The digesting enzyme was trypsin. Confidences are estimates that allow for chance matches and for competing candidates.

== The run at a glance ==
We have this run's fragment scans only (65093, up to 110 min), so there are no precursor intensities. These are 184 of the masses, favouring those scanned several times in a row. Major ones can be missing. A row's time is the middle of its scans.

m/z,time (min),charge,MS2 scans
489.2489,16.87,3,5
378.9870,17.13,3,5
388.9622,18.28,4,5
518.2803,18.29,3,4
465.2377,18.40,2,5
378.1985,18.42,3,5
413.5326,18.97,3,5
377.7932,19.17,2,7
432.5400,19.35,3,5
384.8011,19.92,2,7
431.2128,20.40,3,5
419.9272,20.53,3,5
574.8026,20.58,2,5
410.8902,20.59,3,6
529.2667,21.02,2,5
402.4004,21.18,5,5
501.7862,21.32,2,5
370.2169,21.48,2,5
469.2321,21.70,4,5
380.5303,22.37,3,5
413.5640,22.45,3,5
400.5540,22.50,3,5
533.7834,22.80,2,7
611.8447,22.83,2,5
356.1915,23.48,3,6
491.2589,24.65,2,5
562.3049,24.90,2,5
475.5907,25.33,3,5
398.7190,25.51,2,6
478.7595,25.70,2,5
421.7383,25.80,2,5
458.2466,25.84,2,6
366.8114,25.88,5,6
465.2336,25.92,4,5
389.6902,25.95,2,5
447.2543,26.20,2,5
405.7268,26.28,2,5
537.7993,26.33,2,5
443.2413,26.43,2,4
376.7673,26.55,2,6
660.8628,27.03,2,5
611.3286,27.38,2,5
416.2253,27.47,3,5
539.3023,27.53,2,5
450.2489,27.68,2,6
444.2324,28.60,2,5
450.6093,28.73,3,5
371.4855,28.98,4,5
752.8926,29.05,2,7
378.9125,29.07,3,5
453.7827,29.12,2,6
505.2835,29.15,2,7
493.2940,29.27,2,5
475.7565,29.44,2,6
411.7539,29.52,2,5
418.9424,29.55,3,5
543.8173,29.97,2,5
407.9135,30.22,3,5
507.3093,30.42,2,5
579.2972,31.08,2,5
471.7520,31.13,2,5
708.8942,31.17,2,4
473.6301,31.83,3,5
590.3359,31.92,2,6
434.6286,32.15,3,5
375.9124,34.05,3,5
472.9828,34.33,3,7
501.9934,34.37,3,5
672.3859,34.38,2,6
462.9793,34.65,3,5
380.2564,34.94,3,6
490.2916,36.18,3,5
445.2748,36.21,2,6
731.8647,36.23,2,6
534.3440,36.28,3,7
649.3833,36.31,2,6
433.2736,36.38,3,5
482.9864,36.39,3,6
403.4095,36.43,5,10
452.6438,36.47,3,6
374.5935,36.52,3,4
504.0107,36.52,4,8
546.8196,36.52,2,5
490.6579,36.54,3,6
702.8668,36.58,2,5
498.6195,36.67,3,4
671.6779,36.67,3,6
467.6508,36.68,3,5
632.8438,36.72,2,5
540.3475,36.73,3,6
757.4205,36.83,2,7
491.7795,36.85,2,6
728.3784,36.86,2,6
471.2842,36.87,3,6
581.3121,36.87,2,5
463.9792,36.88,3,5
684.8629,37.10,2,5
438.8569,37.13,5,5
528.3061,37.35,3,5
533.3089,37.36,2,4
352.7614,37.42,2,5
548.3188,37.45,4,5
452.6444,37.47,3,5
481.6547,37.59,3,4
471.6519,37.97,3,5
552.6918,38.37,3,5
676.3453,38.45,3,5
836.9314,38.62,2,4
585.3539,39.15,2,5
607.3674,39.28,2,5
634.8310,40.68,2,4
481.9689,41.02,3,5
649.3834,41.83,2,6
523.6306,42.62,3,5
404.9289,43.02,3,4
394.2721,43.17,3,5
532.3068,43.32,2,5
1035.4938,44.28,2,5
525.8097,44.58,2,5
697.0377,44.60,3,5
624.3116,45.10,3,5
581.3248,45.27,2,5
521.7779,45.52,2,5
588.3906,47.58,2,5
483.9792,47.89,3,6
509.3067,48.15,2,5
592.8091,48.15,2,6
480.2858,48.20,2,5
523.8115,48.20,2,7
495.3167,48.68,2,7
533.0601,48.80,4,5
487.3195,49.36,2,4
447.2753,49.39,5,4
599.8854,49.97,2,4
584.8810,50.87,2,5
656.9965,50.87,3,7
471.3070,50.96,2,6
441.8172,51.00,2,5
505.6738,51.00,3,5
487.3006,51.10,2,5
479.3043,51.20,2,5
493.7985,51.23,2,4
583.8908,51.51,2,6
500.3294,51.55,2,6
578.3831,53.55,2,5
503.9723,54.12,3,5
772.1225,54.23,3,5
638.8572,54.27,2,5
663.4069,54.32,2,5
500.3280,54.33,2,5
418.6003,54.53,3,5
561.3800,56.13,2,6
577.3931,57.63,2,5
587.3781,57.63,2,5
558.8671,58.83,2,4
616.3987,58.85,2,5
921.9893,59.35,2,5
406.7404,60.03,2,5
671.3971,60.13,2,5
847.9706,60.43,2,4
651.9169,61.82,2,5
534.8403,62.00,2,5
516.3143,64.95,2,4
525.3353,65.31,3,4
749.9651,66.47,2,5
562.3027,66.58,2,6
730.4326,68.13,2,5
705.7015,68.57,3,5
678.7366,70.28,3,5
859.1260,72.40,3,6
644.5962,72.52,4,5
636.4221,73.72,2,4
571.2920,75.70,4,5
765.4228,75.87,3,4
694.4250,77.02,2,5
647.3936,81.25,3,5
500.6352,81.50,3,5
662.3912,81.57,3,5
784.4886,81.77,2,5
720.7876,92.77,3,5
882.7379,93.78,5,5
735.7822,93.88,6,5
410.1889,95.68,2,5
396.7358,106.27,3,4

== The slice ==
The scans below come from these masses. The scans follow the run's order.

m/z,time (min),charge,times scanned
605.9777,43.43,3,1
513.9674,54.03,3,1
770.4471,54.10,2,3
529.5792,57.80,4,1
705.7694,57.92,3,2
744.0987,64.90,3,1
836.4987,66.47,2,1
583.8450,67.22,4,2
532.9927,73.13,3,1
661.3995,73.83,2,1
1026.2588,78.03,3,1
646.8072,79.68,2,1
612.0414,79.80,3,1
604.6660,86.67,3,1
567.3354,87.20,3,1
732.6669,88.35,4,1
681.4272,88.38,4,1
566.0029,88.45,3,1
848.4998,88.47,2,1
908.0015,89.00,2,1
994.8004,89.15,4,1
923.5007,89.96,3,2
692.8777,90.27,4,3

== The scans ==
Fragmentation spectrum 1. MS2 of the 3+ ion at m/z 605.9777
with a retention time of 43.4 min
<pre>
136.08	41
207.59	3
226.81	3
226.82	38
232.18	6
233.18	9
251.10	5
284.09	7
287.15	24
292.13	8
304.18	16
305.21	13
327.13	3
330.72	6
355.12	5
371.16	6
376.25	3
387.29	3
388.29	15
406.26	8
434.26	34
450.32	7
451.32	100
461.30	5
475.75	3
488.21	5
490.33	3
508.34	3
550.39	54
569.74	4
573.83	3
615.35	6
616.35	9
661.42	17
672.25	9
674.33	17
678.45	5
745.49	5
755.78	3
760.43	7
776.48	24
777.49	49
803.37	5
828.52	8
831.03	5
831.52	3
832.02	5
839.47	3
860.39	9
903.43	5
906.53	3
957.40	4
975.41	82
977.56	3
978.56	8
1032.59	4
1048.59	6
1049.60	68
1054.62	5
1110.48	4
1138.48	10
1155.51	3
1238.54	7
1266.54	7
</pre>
Peak labels:
451.32	y1
550.39	y2
678.45	y3
304.18	b2
674.33	b6
803.37	b7
860.39	b8
975.41	b9
488.21	b9++
1138.48	b10
569.74	b10++
1266.54	b11
661.42	y3-NH3
287.15	b2-NH3
957.40	b9-H2O
1110.48	a10
1238.54	a11
292.13	int. YQ
371.16	int. PGTD
136.08	immonium Y
305.21	whole tag
Candidate: FRPGTDEGDYQVK(tmtpro), confident, 99%

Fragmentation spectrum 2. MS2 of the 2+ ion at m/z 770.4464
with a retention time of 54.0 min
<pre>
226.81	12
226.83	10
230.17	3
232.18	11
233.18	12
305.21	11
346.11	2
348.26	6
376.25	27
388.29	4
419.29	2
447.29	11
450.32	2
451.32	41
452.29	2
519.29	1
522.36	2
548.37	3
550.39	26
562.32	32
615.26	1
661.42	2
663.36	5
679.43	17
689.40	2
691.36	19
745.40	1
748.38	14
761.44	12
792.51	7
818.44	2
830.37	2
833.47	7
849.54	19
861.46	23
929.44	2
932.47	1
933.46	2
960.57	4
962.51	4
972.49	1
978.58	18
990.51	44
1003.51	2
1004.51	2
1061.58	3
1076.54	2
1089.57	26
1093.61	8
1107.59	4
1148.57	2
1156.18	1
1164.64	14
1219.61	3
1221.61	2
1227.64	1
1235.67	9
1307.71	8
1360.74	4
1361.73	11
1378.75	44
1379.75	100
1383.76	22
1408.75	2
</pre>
Peak labels:
451.32	y1
550.39	y2
679.43	y3
792.51	y4
849.54	y5
978.58	y6
1093.61	y7
1164.64	y8
376.25	b1
447.29	b2
562.32	b3
691.36	b4
748.38	b5
861.46	b6
990.51	b7
1089.57	b8
661.42	y3-H2O
960.57	y6-H2O
972.49	b7-H2O
348.26	a1
419.29	a2
663.36	a4
833.47	a6
962.51	a7
1061.58	a8
761.44	parent-H2O++
305.21	whole tag
Candidate: (tmtpro)-AADEGLEVK(tmtpro), confident, 99%

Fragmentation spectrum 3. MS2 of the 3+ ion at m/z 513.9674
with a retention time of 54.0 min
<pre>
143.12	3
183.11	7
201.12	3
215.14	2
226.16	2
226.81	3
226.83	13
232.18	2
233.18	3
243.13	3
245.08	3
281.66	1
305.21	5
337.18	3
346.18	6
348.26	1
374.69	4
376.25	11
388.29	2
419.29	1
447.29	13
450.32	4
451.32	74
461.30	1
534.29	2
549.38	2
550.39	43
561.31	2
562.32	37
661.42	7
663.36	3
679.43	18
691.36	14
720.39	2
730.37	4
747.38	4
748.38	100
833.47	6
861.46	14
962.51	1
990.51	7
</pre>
Same neutral mass as scan 2, in a different charge state and at about the same time. Shared peaks include scan 2's b3, b4, b5, b6, b7, y1, y2 and y3.
Peak labels:
451.32	y1
226.16	y1++
550.39	y2
679.43	y3
376.25	b1
447.29	b2
562.32	b3
691.36	b4
748.38	b5
861.46	b6
990.51	b7
661.42	y3-H2O
730.37	b5-H2O
348.26	a1
419.29	a2
663.36	a4
720.39	a5
833.47	a6
962.51	a7
215.14	int. LE-CO
243.13	int. LE
245.08	int. DE
305.21	whole tag
Candidate: (tmtpro)-AADEGLEVK(tmtpro), confident, 99%

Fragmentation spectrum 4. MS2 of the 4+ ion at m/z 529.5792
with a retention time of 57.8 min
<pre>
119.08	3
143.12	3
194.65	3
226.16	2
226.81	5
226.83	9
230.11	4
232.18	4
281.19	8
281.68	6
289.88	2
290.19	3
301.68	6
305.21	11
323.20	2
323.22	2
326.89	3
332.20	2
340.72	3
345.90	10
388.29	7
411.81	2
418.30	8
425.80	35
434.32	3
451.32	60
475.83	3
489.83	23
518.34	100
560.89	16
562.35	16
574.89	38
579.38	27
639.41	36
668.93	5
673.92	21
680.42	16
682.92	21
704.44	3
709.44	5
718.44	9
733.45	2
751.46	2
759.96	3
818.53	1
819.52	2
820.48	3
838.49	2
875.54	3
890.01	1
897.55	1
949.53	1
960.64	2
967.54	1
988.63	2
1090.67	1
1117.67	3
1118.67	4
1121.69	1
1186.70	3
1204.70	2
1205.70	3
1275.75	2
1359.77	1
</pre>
Peak labels:
451.32	y1
226.16	y1++
579.38	y2
290.19	y2++
680.42	y3
340.72	y3++
751.46	y4
838.49	y5
967.54	y6
418.30	b1
425.80	b2++
489.83	b3++
518.34	b4++
574.89	b5++
639.41	b6++
682.92	b7++
718.44	b8++
562.35	y2-NH3
281.68	y2-NH3++
332.20	y3-NH3++
733.45	y4-H2O
949.53	y6-H2O
673.92	b7-H2O++
709.44	b8-H2O++
759.96	b9-H2O++
230.11	int. TQ
305.21	whole tag
Candidate: (tmtpro)-LK(tmtpro)QGIESATQK(tmtpro), confident, 99%

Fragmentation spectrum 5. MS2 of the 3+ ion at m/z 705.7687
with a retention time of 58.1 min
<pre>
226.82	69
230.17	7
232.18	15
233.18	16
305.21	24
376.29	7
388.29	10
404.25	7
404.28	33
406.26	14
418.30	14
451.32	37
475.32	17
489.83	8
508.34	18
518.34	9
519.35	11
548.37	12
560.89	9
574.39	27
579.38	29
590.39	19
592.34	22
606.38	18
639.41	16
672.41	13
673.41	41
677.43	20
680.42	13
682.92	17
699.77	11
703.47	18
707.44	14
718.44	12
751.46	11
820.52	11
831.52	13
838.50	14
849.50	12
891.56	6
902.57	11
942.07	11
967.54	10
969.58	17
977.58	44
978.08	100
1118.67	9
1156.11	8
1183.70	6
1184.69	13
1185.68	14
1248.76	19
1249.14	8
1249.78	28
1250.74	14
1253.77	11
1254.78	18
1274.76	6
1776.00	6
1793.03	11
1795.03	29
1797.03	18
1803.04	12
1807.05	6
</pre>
The same neutral mass as scan 4, at another charge and at about the same time. The peaks in common include scan 4's b7++, b8++, y1, y2, y3, y4, y5 and y6.
Peak labels:
451.32	y1
579.38	y2
680.42	y3
751.46	y4
838.50	y5
967.54	y6
849.50	y10++
418.30	b1
489.83	b3++
518.34	b4++
639.41	b6++
682.92	b7++
718.44	b8++
699.77	parent-H2O+++
305.21	whole tag
Candidate: (tmtpro)-LK(tmtpro)QGIESATQK(tmtpro), confident, 99%
Looks chimeric with: (tmtpro)-TLALQAGK(tmtpro) (2+), giving y2 508.34, b2 519.35, b3 590.39, b4 703.47, y4 707.44, y5 820.52, b5 831.52, y6 891.56, b6 902.57

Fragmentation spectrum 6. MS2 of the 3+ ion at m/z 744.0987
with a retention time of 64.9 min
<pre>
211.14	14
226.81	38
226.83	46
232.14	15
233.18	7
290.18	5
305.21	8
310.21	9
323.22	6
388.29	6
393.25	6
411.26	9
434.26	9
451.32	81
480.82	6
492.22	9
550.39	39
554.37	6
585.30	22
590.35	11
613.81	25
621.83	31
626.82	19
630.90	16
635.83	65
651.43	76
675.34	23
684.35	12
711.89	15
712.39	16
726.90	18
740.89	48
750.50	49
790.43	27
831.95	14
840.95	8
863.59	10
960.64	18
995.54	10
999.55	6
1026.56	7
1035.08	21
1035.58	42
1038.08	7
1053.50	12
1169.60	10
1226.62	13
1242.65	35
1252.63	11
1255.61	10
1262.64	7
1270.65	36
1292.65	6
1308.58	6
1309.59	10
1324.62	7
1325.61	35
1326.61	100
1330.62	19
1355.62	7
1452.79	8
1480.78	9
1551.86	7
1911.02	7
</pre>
Peak labels:
451.32	y1
550.39	y2
651.43	y3
750.50	y4
863.59	y5
960.64	y6
480.82	y6++
1169.60	b7
585.30	b7++
1270.65	b8
635.83	b8++
684.35	b9++
1480.78	b10
740.89	b10++
790.43	b11++
840.95	b12++
1252.63	b8-H2O
626.82	b8-H2O++
675.34	b9-H2O++
831.95	b12-H2O++
1242.65	a8
1452.79	a10
211.14	int. PI
310.21	int. PIV
411.26	int. TPIV
305.21	whole tag
Candidate: (tmtpro)-RWYSQSGTPIVTVK(tmtpro), confident, 99%
Looks chimeric with: (tmtpro)-EGVLYEMEGR (2+), giving y2 232.14, y4 492.22, b3 590.35, b6 995.54, y9 1053.50, b8 1255.61

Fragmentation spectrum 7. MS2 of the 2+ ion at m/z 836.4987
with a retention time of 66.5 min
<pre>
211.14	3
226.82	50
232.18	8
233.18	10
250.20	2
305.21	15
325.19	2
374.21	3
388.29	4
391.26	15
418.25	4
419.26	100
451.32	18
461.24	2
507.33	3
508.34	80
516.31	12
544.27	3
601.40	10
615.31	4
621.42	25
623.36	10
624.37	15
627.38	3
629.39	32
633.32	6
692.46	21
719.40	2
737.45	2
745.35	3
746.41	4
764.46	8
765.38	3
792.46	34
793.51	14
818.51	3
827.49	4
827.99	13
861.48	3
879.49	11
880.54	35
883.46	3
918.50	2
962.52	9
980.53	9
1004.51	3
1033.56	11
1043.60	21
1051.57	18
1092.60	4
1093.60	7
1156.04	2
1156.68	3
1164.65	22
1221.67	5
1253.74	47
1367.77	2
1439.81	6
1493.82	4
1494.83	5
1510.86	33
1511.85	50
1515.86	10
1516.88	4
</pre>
Peak labels:
451.32	y1
508.34	y2
621.42	y3
692.46	y4
793.51	y5
880.54	y6
1043.60	y7
1156.68	y8
1253.74	y9
627.38	y9++
419.26	b1
516.31	b2
629.39	b3
792.46	b4
879.49	b5
980.53	b6
1051.57	b7
1164.65	b8
1221.67	b9
861.48	b5-H2O
962.52	b6-H2O
1033.56	b7-H2O
391.26	a1
601.40	a3
764.46	a4
827.49	parent-H2O++
827.99	parent-NH3++
211.14	int. PL
374.21	int. PLY
461.24	int. PLYS
633.32	int. PLYSTA
305.21	whole tag
Candidate: (tmtpro)-NPLYSTAIGK(tmtpro), confident, 99%

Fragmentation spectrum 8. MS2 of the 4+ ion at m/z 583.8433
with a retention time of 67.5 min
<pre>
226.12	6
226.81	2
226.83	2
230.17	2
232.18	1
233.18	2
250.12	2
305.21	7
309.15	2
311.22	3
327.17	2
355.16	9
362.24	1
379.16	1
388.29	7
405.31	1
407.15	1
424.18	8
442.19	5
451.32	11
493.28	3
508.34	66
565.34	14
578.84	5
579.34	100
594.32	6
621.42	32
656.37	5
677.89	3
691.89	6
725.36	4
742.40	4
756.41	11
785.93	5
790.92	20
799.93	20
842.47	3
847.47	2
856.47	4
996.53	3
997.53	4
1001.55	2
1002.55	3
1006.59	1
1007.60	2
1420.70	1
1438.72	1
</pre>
Peak labels:
451.32	y1
508.34	y2
621.42	y3
311.22	y3++
362.24	b1
493.28	b2
594.32	b3
725.36	b4
579.34	b5++
656.37	b7++
691.89	b8++
756.41	b9++
799.93	b10++
856.47	b11++
790.92	b10-H2O++
847.47	b11-H2O++
226.12	int. PGA
355.16	int. PGAE
442.19	int. PGAES
305.21	whole tag
Candidate: (tmtpro)-GMTMK(tmtpro)PGAESIIGK(tmtpro), confident, 99%

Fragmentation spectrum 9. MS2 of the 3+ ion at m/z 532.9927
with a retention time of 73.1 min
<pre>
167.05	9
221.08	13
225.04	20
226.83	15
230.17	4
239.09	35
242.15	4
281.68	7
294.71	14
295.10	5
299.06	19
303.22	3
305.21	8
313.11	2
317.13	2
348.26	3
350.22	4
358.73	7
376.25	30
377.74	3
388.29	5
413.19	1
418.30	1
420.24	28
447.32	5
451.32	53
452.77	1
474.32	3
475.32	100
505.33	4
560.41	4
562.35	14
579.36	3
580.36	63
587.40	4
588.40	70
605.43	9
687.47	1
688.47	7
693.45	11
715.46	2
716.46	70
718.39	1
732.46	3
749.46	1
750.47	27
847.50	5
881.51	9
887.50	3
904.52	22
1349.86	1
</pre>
Peak labels:
451.32	y1
580.36	y2
693.45	y3
750.47	y4
881.51	y5
376.25	b1
475.32	b2
588.40	b3
716.46	b4
847.50	b5
904.52	b6
562.35	y2-H2O
281.68	y2-H2O++
732.46	y4-H2O
887.50	b6-NH3
348.26	a1
447.32	a2
560.41	a3
688.47	a4
242.15	int. LQ
317.13	int. QMG
305.21	whole tag
Candidate: (tmtpro)-AVLQMGLEK(tmtpro), confident, 99%

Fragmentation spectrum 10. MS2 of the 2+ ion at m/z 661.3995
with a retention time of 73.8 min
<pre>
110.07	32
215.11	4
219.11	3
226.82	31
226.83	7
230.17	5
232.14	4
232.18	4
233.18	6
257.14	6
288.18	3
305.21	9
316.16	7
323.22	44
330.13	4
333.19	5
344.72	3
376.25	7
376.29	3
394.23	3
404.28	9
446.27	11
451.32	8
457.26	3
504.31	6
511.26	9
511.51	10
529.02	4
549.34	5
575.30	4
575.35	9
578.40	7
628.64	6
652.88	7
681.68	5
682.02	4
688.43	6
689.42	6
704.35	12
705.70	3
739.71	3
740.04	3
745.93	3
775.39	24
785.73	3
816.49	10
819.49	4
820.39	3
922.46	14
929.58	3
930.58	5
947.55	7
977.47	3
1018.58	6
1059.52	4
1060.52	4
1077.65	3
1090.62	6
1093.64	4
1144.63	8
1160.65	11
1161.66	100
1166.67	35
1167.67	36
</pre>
Peak labels:
376.25	b1
504.31	b2
575.35	b3
688.43	b4
816.49	b5
929.58	b6
652.88	parent-NH3++
305.21	whole tag
Candidate: (tmtpro)-AQALQLFAR, fairly confident, 90%

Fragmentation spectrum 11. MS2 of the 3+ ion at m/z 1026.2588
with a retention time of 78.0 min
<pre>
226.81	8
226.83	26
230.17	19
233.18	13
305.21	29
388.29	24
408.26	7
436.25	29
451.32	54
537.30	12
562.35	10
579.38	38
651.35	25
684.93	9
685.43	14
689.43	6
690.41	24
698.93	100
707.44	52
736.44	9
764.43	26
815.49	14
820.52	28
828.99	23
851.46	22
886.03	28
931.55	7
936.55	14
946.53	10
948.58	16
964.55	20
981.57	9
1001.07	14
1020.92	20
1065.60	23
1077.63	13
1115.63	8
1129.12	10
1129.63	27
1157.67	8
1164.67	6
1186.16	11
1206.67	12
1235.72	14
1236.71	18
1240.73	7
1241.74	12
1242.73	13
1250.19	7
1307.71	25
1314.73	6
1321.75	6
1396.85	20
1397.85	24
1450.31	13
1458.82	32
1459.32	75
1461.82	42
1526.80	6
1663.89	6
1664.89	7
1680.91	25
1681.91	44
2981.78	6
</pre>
Peak labels:
451.32	y1
579.38	y2
707.44	y3
820.52	y4
948.58	y5
1077.63	y6
1206.67	y7
1307.71	y8
1680.91	y11
436.25	b1
537.30	b2
651.35	b3
764.43	b4
851.46	b5
964.55	b6
1396.85	b7
698.93	b7++
828.99	b9++
1129.12	b14++
562.35	y2-NH3
689.43	y3-H2O
690.41	y3-NH3
931.55	y5-NH3
1663.89	y11-NH3
946.53	b6-H2O
408.26	a1
736.44	a4
936.55	a6
305.21	whole tag
1129.63	b14++ iso1
1397.85	b7 iso1
1664.89	y11-NH3 iso1
1681.91	y11 iso1
Candidate: (tmtpro)-MTNLSLK(tmtpro)PYLTEEQIQQK(tmtpro), tentative, 50%; or (tmtpro)-MTNLSLK(tmtpro)PYITEEQIQQK(tmtpro), tentative, 50%

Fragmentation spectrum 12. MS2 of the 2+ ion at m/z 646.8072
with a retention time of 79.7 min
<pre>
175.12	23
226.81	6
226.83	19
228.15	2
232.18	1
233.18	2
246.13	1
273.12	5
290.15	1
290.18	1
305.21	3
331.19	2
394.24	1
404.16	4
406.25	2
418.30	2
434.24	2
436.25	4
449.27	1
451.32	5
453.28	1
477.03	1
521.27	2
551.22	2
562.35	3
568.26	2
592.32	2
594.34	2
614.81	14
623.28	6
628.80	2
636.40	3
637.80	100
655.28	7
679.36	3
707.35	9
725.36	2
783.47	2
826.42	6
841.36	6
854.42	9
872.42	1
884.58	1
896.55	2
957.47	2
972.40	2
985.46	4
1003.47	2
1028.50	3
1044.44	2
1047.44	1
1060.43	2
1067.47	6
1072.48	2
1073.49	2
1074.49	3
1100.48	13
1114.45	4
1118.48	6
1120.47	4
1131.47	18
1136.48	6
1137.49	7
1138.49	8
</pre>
Peak labels:
175.12	y1
290.15	y2
568.26	y4
655.28	y5
841.36	y6
725.36	b3
872.42	b4
1003.47	b5
1118.48	b6
273.12	y2-NH3
404.16	y3-NH3
551.22	y4-NH3
707.35	b3-H2O
854.42	b4-H2O
985.46	b5-H2O
1100.48	b6-H2O
614.81	parent-CH4SO++
637.80	parent-H2O++
305.21	whole tag
Candidate: (tmtpro)-M(ox)WSFMDR, confident, 99%

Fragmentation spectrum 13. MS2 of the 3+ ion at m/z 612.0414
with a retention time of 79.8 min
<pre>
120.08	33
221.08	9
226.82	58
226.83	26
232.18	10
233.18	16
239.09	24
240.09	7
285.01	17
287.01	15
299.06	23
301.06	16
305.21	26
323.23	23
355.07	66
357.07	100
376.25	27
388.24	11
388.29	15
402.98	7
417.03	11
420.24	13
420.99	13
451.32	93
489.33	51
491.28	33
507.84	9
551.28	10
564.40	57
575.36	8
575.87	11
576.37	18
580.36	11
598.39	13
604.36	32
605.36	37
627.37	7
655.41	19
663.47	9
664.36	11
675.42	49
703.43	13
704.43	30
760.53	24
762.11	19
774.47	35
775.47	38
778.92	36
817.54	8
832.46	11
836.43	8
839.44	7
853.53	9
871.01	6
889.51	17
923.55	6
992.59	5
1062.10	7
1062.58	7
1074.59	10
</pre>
Peak labels:
451.32	y1
564.40	y2
663.47	y3
760.53	y4
817.54	y5
376.25	b1
489.33	b2
675.42	b3
889.51	b5
1074.59	b7
305.21	whole tag
Candidate: (tmtpro)-AIWVDQGPVLK(tmtpro), confident, 99%

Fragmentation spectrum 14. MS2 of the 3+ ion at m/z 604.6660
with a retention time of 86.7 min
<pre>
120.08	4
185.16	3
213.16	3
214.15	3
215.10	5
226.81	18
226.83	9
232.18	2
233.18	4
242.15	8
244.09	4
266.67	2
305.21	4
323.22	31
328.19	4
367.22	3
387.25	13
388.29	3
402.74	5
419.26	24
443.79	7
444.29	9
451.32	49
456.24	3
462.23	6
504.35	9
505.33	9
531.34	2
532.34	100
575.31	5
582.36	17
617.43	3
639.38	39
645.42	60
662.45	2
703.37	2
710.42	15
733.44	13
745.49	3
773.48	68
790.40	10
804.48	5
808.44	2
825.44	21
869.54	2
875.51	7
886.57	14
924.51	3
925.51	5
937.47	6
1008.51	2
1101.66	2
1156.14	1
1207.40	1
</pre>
Peak labels:
462.23	y4
575.31	y5
703.37	y6
790.40	y7
937.47	y8
1008.51	y9
505.33	b2
733.44	b4
804.48	b5
875.51	b6
120.08	immonium F
305.21	whole tag
Candidate: (tmtpro)-SLVEAAFSQLSAER, fairly confident, 90%
Looks chimeric with: (tmtpro)-NIIQLVDAGMK(tmtpro) (3+), giving y1 451.32, b2 532.34, y2 582.36, y3 639.38, b3 645.42, y4 710.42, b4 773.48, y5 825.44, b5 886.57, y6 924.51

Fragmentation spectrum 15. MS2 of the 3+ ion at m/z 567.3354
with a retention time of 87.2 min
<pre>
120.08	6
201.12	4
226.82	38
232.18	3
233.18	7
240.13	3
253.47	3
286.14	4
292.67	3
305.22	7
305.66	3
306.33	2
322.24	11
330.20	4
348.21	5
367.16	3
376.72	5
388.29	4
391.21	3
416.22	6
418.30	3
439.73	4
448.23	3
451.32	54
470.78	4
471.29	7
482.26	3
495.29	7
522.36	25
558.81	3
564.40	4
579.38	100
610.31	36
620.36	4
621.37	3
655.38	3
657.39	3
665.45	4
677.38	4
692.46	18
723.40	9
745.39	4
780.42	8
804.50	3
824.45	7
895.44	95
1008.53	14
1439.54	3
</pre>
Peak labels:
451.32	y1
522.36	y2
579.38	y3
692.46	y4
495.29	b1
610.31	b2
723.40	b3
780.42	b4
895.44	b5
1008.53	b6
286.14	int. DLG
305.22	whole tag
Candidate: (tmtpro)-W(kyn)DLGDILGAK(tmtpro), fairly confident, 90%

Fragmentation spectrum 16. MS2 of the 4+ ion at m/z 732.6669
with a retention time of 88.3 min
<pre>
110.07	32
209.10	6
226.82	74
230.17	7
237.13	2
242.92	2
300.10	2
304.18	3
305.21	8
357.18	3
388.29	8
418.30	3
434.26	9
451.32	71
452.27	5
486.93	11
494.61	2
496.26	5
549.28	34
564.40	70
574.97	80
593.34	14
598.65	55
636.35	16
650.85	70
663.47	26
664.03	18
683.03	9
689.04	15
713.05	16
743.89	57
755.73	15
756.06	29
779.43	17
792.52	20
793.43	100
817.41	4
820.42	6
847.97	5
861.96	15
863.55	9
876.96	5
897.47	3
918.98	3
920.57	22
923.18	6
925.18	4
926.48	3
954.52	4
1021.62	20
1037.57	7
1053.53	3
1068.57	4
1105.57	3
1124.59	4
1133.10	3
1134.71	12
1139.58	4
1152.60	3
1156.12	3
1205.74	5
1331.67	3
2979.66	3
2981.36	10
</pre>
Peak labels:
451.32	y1
564.40	y2
663.47	y3
792.52	y4
863.55	y5
920.57	y6
1021.62	y7
1134.71	y8
1205.74	y9
434.26	b1
549.28	b2
593.34	b5++
650.85	b6++
743.89	b7++
793.43	b8++
861.96	b9++
574.97	b9+++
897.47	b10++
598.65	b10+++
636.35	b11+++
689.04	b13+++
1068.57	b14++
1133.10	b15++
755.73	b15+++
209.10	int. HA
237.13	int. VH
357.18	int. GAEV
110.07	immonium H
305.21	whole tag
756.06	b15+++ iso1
Candidate: (tmtpro)-EN(deam)GFK(tmtpro)DWVHALTGAEVLK(tmtpro), confident, 99%

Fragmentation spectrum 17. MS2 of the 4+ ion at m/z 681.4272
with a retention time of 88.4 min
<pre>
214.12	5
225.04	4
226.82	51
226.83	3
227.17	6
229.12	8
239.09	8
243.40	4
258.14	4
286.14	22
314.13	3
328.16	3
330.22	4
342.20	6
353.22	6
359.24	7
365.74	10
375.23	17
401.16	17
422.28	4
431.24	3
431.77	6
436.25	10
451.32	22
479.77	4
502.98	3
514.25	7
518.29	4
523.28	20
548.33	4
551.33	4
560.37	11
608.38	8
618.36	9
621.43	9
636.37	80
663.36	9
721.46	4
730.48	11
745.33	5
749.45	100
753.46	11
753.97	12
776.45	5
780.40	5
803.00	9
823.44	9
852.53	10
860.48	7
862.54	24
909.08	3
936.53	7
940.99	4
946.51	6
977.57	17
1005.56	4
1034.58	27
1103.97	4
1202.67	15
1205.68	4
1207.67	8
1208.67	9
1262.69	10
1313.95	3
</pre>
Peak labels:
451.32	y1
621.43	y3
560.37	b3
730.48	b5
753.46	b9++
803.00	b10++
852.53	b11++
909.08	b12++
753.97	b9++ iso1
Candidate: (tmtpro)-GVVVAIDK(tmtpro)DVVLVDAGLK(tmtpro), fairly confident, 90%

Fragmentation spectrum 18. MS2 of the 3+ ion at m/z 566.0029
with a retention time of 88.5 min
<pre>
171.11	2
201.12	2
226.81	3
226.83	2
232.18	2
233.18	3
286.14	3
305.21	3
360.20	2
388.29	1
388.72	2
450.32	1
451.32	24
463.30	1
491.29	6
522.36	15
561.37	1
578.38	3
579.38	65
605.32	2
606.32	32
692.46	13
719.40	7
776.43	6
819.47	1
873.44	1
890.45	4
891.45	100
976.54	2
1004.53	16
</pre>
Against scan 15, this peptide measures about 4.00 Da lighter. The peaks in common include that scan's y1, y2, y3 and y4. Moved by the same mass: that scan's b1 to 491.29, b2 to 606.32, b3 to 719.40, b4 to 776.43, b5 to 891.45.
Peak labels:
451.32	y1
522.36	y2
579.38	y3
692.46	y4
491.29	b1
606.32	b2
719.40	b3
776.43	b4
891.45	b5
1004.53	b6
561.37	y3-H2O
873.44	b5-H2O
463.30	a1
976.54	a6
171.11	int. LG
286.14	int. DLG
305.21	whole tag
Candidate: (tmtpro)-WDLGDILGAK(tmtpro), confident, 99%

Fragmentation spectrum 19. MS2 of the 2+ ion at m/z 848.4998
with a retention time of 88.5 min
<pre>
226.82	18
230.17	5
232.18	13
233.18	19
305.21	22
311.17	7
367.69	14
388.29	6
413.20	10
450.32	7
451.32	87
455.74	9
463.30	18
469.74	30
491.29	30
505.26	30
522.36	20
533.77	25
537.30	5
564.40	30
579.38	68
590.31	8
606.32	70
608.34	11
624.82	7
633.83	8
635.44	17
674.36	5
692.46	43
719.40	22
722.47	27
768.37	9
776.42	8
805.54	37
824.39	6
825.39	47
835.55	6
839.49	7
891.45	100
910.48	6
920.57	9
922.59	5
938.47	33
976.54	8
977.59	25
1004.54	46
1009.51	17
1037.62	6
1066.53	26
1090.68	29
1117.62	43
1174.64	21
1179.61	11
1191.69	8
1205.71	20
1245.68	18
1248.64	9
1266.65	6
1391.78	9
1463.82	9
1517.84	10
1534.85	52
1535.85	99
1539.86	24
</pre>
Same neutral mass as scan 18, in a different charge state and at about the same time. Recurring here: that scan's b3, b4, b5, b6, y1, y2, y3 and y4.
Peak labels:
451.32	y1
522.36	y2
579.38	y3
692.46	y4
805.54	y5
920.57	y6
977.59	y7
1090.68	y8
1205.71	y9
491.29	b1
606.32	b2
719.40	b3
776.42	b4
891.45	b5
1004.54	b6
1117.62	b7
1174.64	b8
1245.68	b9
463.30	a1
976.54	a6
839.49	parent-H2O++
305.21	whole tag
Candidate: (tmtpro)-WDLGDILGAK(tmtpro), confident, 99%

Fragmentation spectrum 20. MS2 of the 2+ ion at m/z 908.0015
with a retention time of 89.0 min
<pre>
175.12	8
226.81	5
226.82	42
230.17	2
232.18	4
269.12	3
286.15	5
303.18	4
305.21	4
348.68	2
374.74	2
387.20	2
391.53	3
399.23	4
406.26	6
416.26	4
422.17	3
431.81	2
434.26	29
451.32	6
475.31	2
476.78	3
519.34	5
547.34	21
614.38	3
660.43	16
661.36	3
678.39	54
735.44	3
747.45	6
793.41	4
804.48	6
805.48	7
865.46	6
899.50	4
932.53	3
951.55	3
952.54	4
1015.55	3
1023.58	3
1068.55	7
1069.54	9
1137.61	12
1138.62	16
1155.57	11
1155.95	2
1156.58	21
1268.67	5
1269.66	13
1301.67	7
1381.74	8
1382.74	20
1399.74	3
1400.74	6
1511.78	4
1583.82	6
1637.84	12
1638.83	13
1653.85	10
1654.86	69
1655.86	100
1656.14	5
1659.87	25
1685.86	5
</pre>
Peak labels:
175.12	y1
303.18	y2
416.26	y3
678.39	y5
793.41	y6
1068.55	y9
1155.57	y10
1268.67	y11
1381.74	y12
434.26	b1
547.34	b2
660.43	b3
747.45	b4
804.48	b5
951.55	b6
1137.61	b8
1399.74	b10
286.15	y2-NH3
399.23	y3-NH3
661.36	y5-NH3
406.26	a1
519.34	a2
899.50	parent-NH3++
305.21	whole tag
1069.54	y9 iso1
1138.62	b8 iso1
Candidate: (tmtpro)-ELISGFADYVLQR, confident, 99%

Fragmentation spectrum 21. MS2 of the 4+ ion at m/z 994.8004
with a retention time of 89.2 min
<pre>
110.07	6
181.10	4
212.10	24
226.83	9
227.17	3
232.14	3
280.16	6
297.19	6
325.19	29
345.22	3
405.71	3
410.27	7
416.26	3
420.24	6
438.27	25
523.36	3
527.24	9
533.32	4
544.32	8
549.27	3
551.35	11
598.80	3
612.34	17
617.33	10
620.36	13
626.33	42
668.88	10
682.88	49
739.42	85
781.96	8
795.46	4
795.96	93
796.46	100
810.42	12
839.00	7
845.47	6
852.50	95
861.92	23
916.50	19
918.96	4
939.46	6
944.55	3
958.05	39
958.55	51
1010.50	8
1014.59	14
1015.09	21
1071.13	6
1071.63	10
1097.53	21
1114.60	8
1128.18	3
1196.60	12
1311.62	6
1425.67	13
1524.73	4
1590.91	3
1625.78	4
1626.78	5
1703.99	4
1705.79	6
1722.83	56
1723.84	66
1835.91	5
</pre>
Peak labels:
232.14	y2
345.22	y3
416.26	y4
544.32	y5
810.42	y7
405.71	y7++
939.46	y8
1010.50	y9
1097.53	y10
549.27	y10++
1196.60	y11
598.80	y11++
1311.62	y12
1425.67	y13
1524.73	y14
1625.78	y15
1722.83	y16
861.92	y16++
1835.91	y17
420.24	b1
533.32	b2
620.36	b3
845.47	b5
916.50	b6
1114.60	b8
626.33	b9++
682.88	b10++
739.42	b11++
1590.91	b12
795.96	b12++
1703.99	b13
852.50	b13++
958.05	b15++
1014.59	b16++
1071.13	b17++
617.33	b9-H2O++
212.10	int. PN
227.17	int. IL
325.19	int. IPN
438.27	int. IIPN
527.24	int. PTVND
551.35	int. PNILI
110.07	immonium H
796.46	b12++ iso1
958.55	b15++ iso1
1015.09	b16++ iso1
1071.63	b17++ iso1
1626.78	y15 iso1
1723.84	y16 iso1
Candidate: (tmtpro)-DISPQAPTHILIIPNILIPTVNDVSAEHEQALGR, confident, 99%

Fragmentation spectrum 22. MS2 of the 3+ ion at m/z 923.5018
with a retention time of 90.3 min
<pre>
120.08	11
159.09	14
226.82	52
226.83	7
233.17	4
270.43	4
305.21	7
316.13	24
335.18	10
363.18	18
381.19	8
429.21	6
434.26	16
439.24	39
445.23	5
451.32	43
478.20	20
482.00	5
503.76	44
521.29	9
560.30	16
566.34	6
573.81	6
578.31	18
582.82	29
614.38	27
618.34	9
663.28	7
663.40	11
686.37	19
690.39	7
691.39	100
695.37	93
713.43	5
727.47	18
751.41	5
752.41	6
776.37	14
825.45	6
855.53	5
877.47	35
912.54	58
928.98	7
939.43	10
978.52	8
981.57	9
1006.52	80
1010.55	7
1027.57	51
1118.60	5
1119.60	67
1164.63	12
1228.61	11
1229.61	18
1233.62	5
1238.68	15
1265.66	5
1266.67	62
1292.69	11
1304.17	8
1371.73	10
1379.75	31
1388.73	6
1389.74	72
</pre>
Peak labels:
451.32	y1
614.38	y2
727.47	y3
855.53	y4
912.54	y5
1027.57	y6
1164.63	y7
582.82	y7++
618.34	y8++
1292.69	y9
1389.74	y10
695.37	y10++
825.45	y12++
434.26	b1
521.29	b2
578.31	b3
691.39	b4
877.47	b5
1006.52	b6
1119.60	b7
1266.67	b8
1379.75	b9
928.98	b14++
1010.55	y6-NH3
560.30	b3-H2O
663.40	a4
978.52	a6
1238.68	a8
316.13	int. WE
363.18	int. PGAH
429.21	int. IWE
478.20	int. PGAHN(deam)
120.08	immonium F
159.09	immonium W
305.21	whole tag
Candidate: (tmtpro)-ESGIWELFIPGAHN(deam)GQLYK(tmtpro), confident, 99%

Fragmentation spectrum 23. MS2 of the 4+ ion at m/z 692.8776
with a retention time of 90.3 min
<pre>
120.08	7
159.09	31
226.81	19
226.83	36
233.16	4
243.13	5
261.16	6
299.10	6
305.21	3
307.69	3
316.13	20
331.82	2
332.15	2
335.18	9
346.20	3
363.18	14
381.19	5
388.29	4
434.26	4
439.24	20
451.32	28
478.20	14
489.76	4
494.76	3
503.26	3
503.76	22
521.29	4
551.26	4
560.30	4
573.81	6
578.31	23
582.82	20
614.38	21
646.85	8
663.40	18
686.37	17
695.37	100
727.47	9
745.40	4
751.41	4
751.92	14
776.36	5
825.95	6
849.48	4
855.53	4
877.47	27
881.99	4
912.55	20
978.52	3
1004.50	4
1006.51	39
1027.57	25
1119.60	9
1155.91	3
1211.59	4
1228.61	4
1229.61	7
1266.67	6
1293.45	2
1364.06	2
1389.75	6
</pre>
The same neutral mass as scan 22, in a different charge state and at about the same time. Shared peaks include that scan's y2, y3, y4, y5, y6, y7++, y10 and y10++.
Peak labels:
451.32	y1
614.38	y2
307.69	y2++
727.47	y3
855.53	y4
912.55	y5
1027.57	y6
582.82	y7++
646.85	y9++
1389.75	y10
695.37	y10++
751.92	y11++
881.99	y13++
434.26	b1
521.29	b2
578.31	b3
877.47	b5
1006.51	b6
1119.60	b7
1266.67	b8
560.30	b3-H2O
978.52	a6
233.16	int. LF-CO
243.13	int. EL
261.16	int. LF
316.13	int. WE
363.18	int. PGAH
478.20	int. PGAHN(deam)
120.08	immonium F
159.09	immonium W
305.21	whole tag
Candidate: (tmtpro)-ESGIWELFIPGAHN(deam)GQLYK(tmtpro), confident, 99%

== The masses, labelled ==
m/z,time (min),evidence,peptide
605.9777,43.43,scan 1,FRPGTDEGDYQVK(tmtpro)
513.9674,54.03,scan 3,(tmtpro)-AADEGLEVK(tmtpro)
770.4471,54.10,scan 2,(tmtpro)-AADEGLEVK(tmtpro)
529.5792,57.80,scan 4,(tmtpro)-LK(tmtpro)QGIESATQK(tmtpro)
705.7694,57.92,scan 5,(tmtpro)-LK(tmtpro)QGIESATQK(tmtpro)
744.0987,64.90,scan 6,(tmtpro)-RWYSQSGTPIVTVK(tmtpro)
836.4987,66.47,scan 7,(tmtpro)-NPLYSTAIGK(tmtpro)
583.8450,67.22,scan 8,(tmtpro)-GMTMK(tmtpro)PGAESIIGK(tmtpro)
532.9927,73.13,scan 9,(tmtpro)-AVLQMGLEK(tmtpro)
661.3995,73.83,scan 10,(tmtpro)-AQALQLFAR
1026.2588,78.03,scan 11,(tmtpro)-MTNLSLK(tmtpro)PYLTEEQIQQK(tmtpro) (I or L uncertain)
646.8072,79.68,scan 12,(tmtpro)-M(ox)WSFMDR
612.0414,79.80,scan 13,(tmtpro)-AIWVDQGPVLK(tmtpro)
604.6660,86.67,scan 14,(tmtpro)-SLVEAAFSQLSAER
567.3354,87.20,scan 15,(tmtpro)-W(kyn)DLGDILGAK(tmtpro)
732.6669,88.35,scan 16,(tmtpro)-EN(deam)GFK(tmtpro)DWVHALTGAEVLK(tmtpro)
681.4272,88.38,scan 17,(tmtpro)-GVVVAIDK(tmtpro)DVVLVDAGLK(tmtpro)
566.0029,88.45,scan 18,(tmtpro)-WDLGDILGAK(tmtpro)
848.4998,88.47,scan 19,(tmtpro)-WDLGDILGAK(tmtpro)
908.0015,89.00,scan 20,(tmtpro)-ELISGFADYVLQR
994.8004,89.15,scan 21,(tmtpro)-DISPQAPTHILIIPNILIPTVNDVSAEHEQALGR
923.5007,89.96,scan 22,(tmtpro)-ESGIWELFIPGAHN(deam)GQLYK(tmtpro)
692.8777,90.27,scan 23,(tmtpro)-ESGIWELFIPGAHN(deam)GQLYK(tmtpro)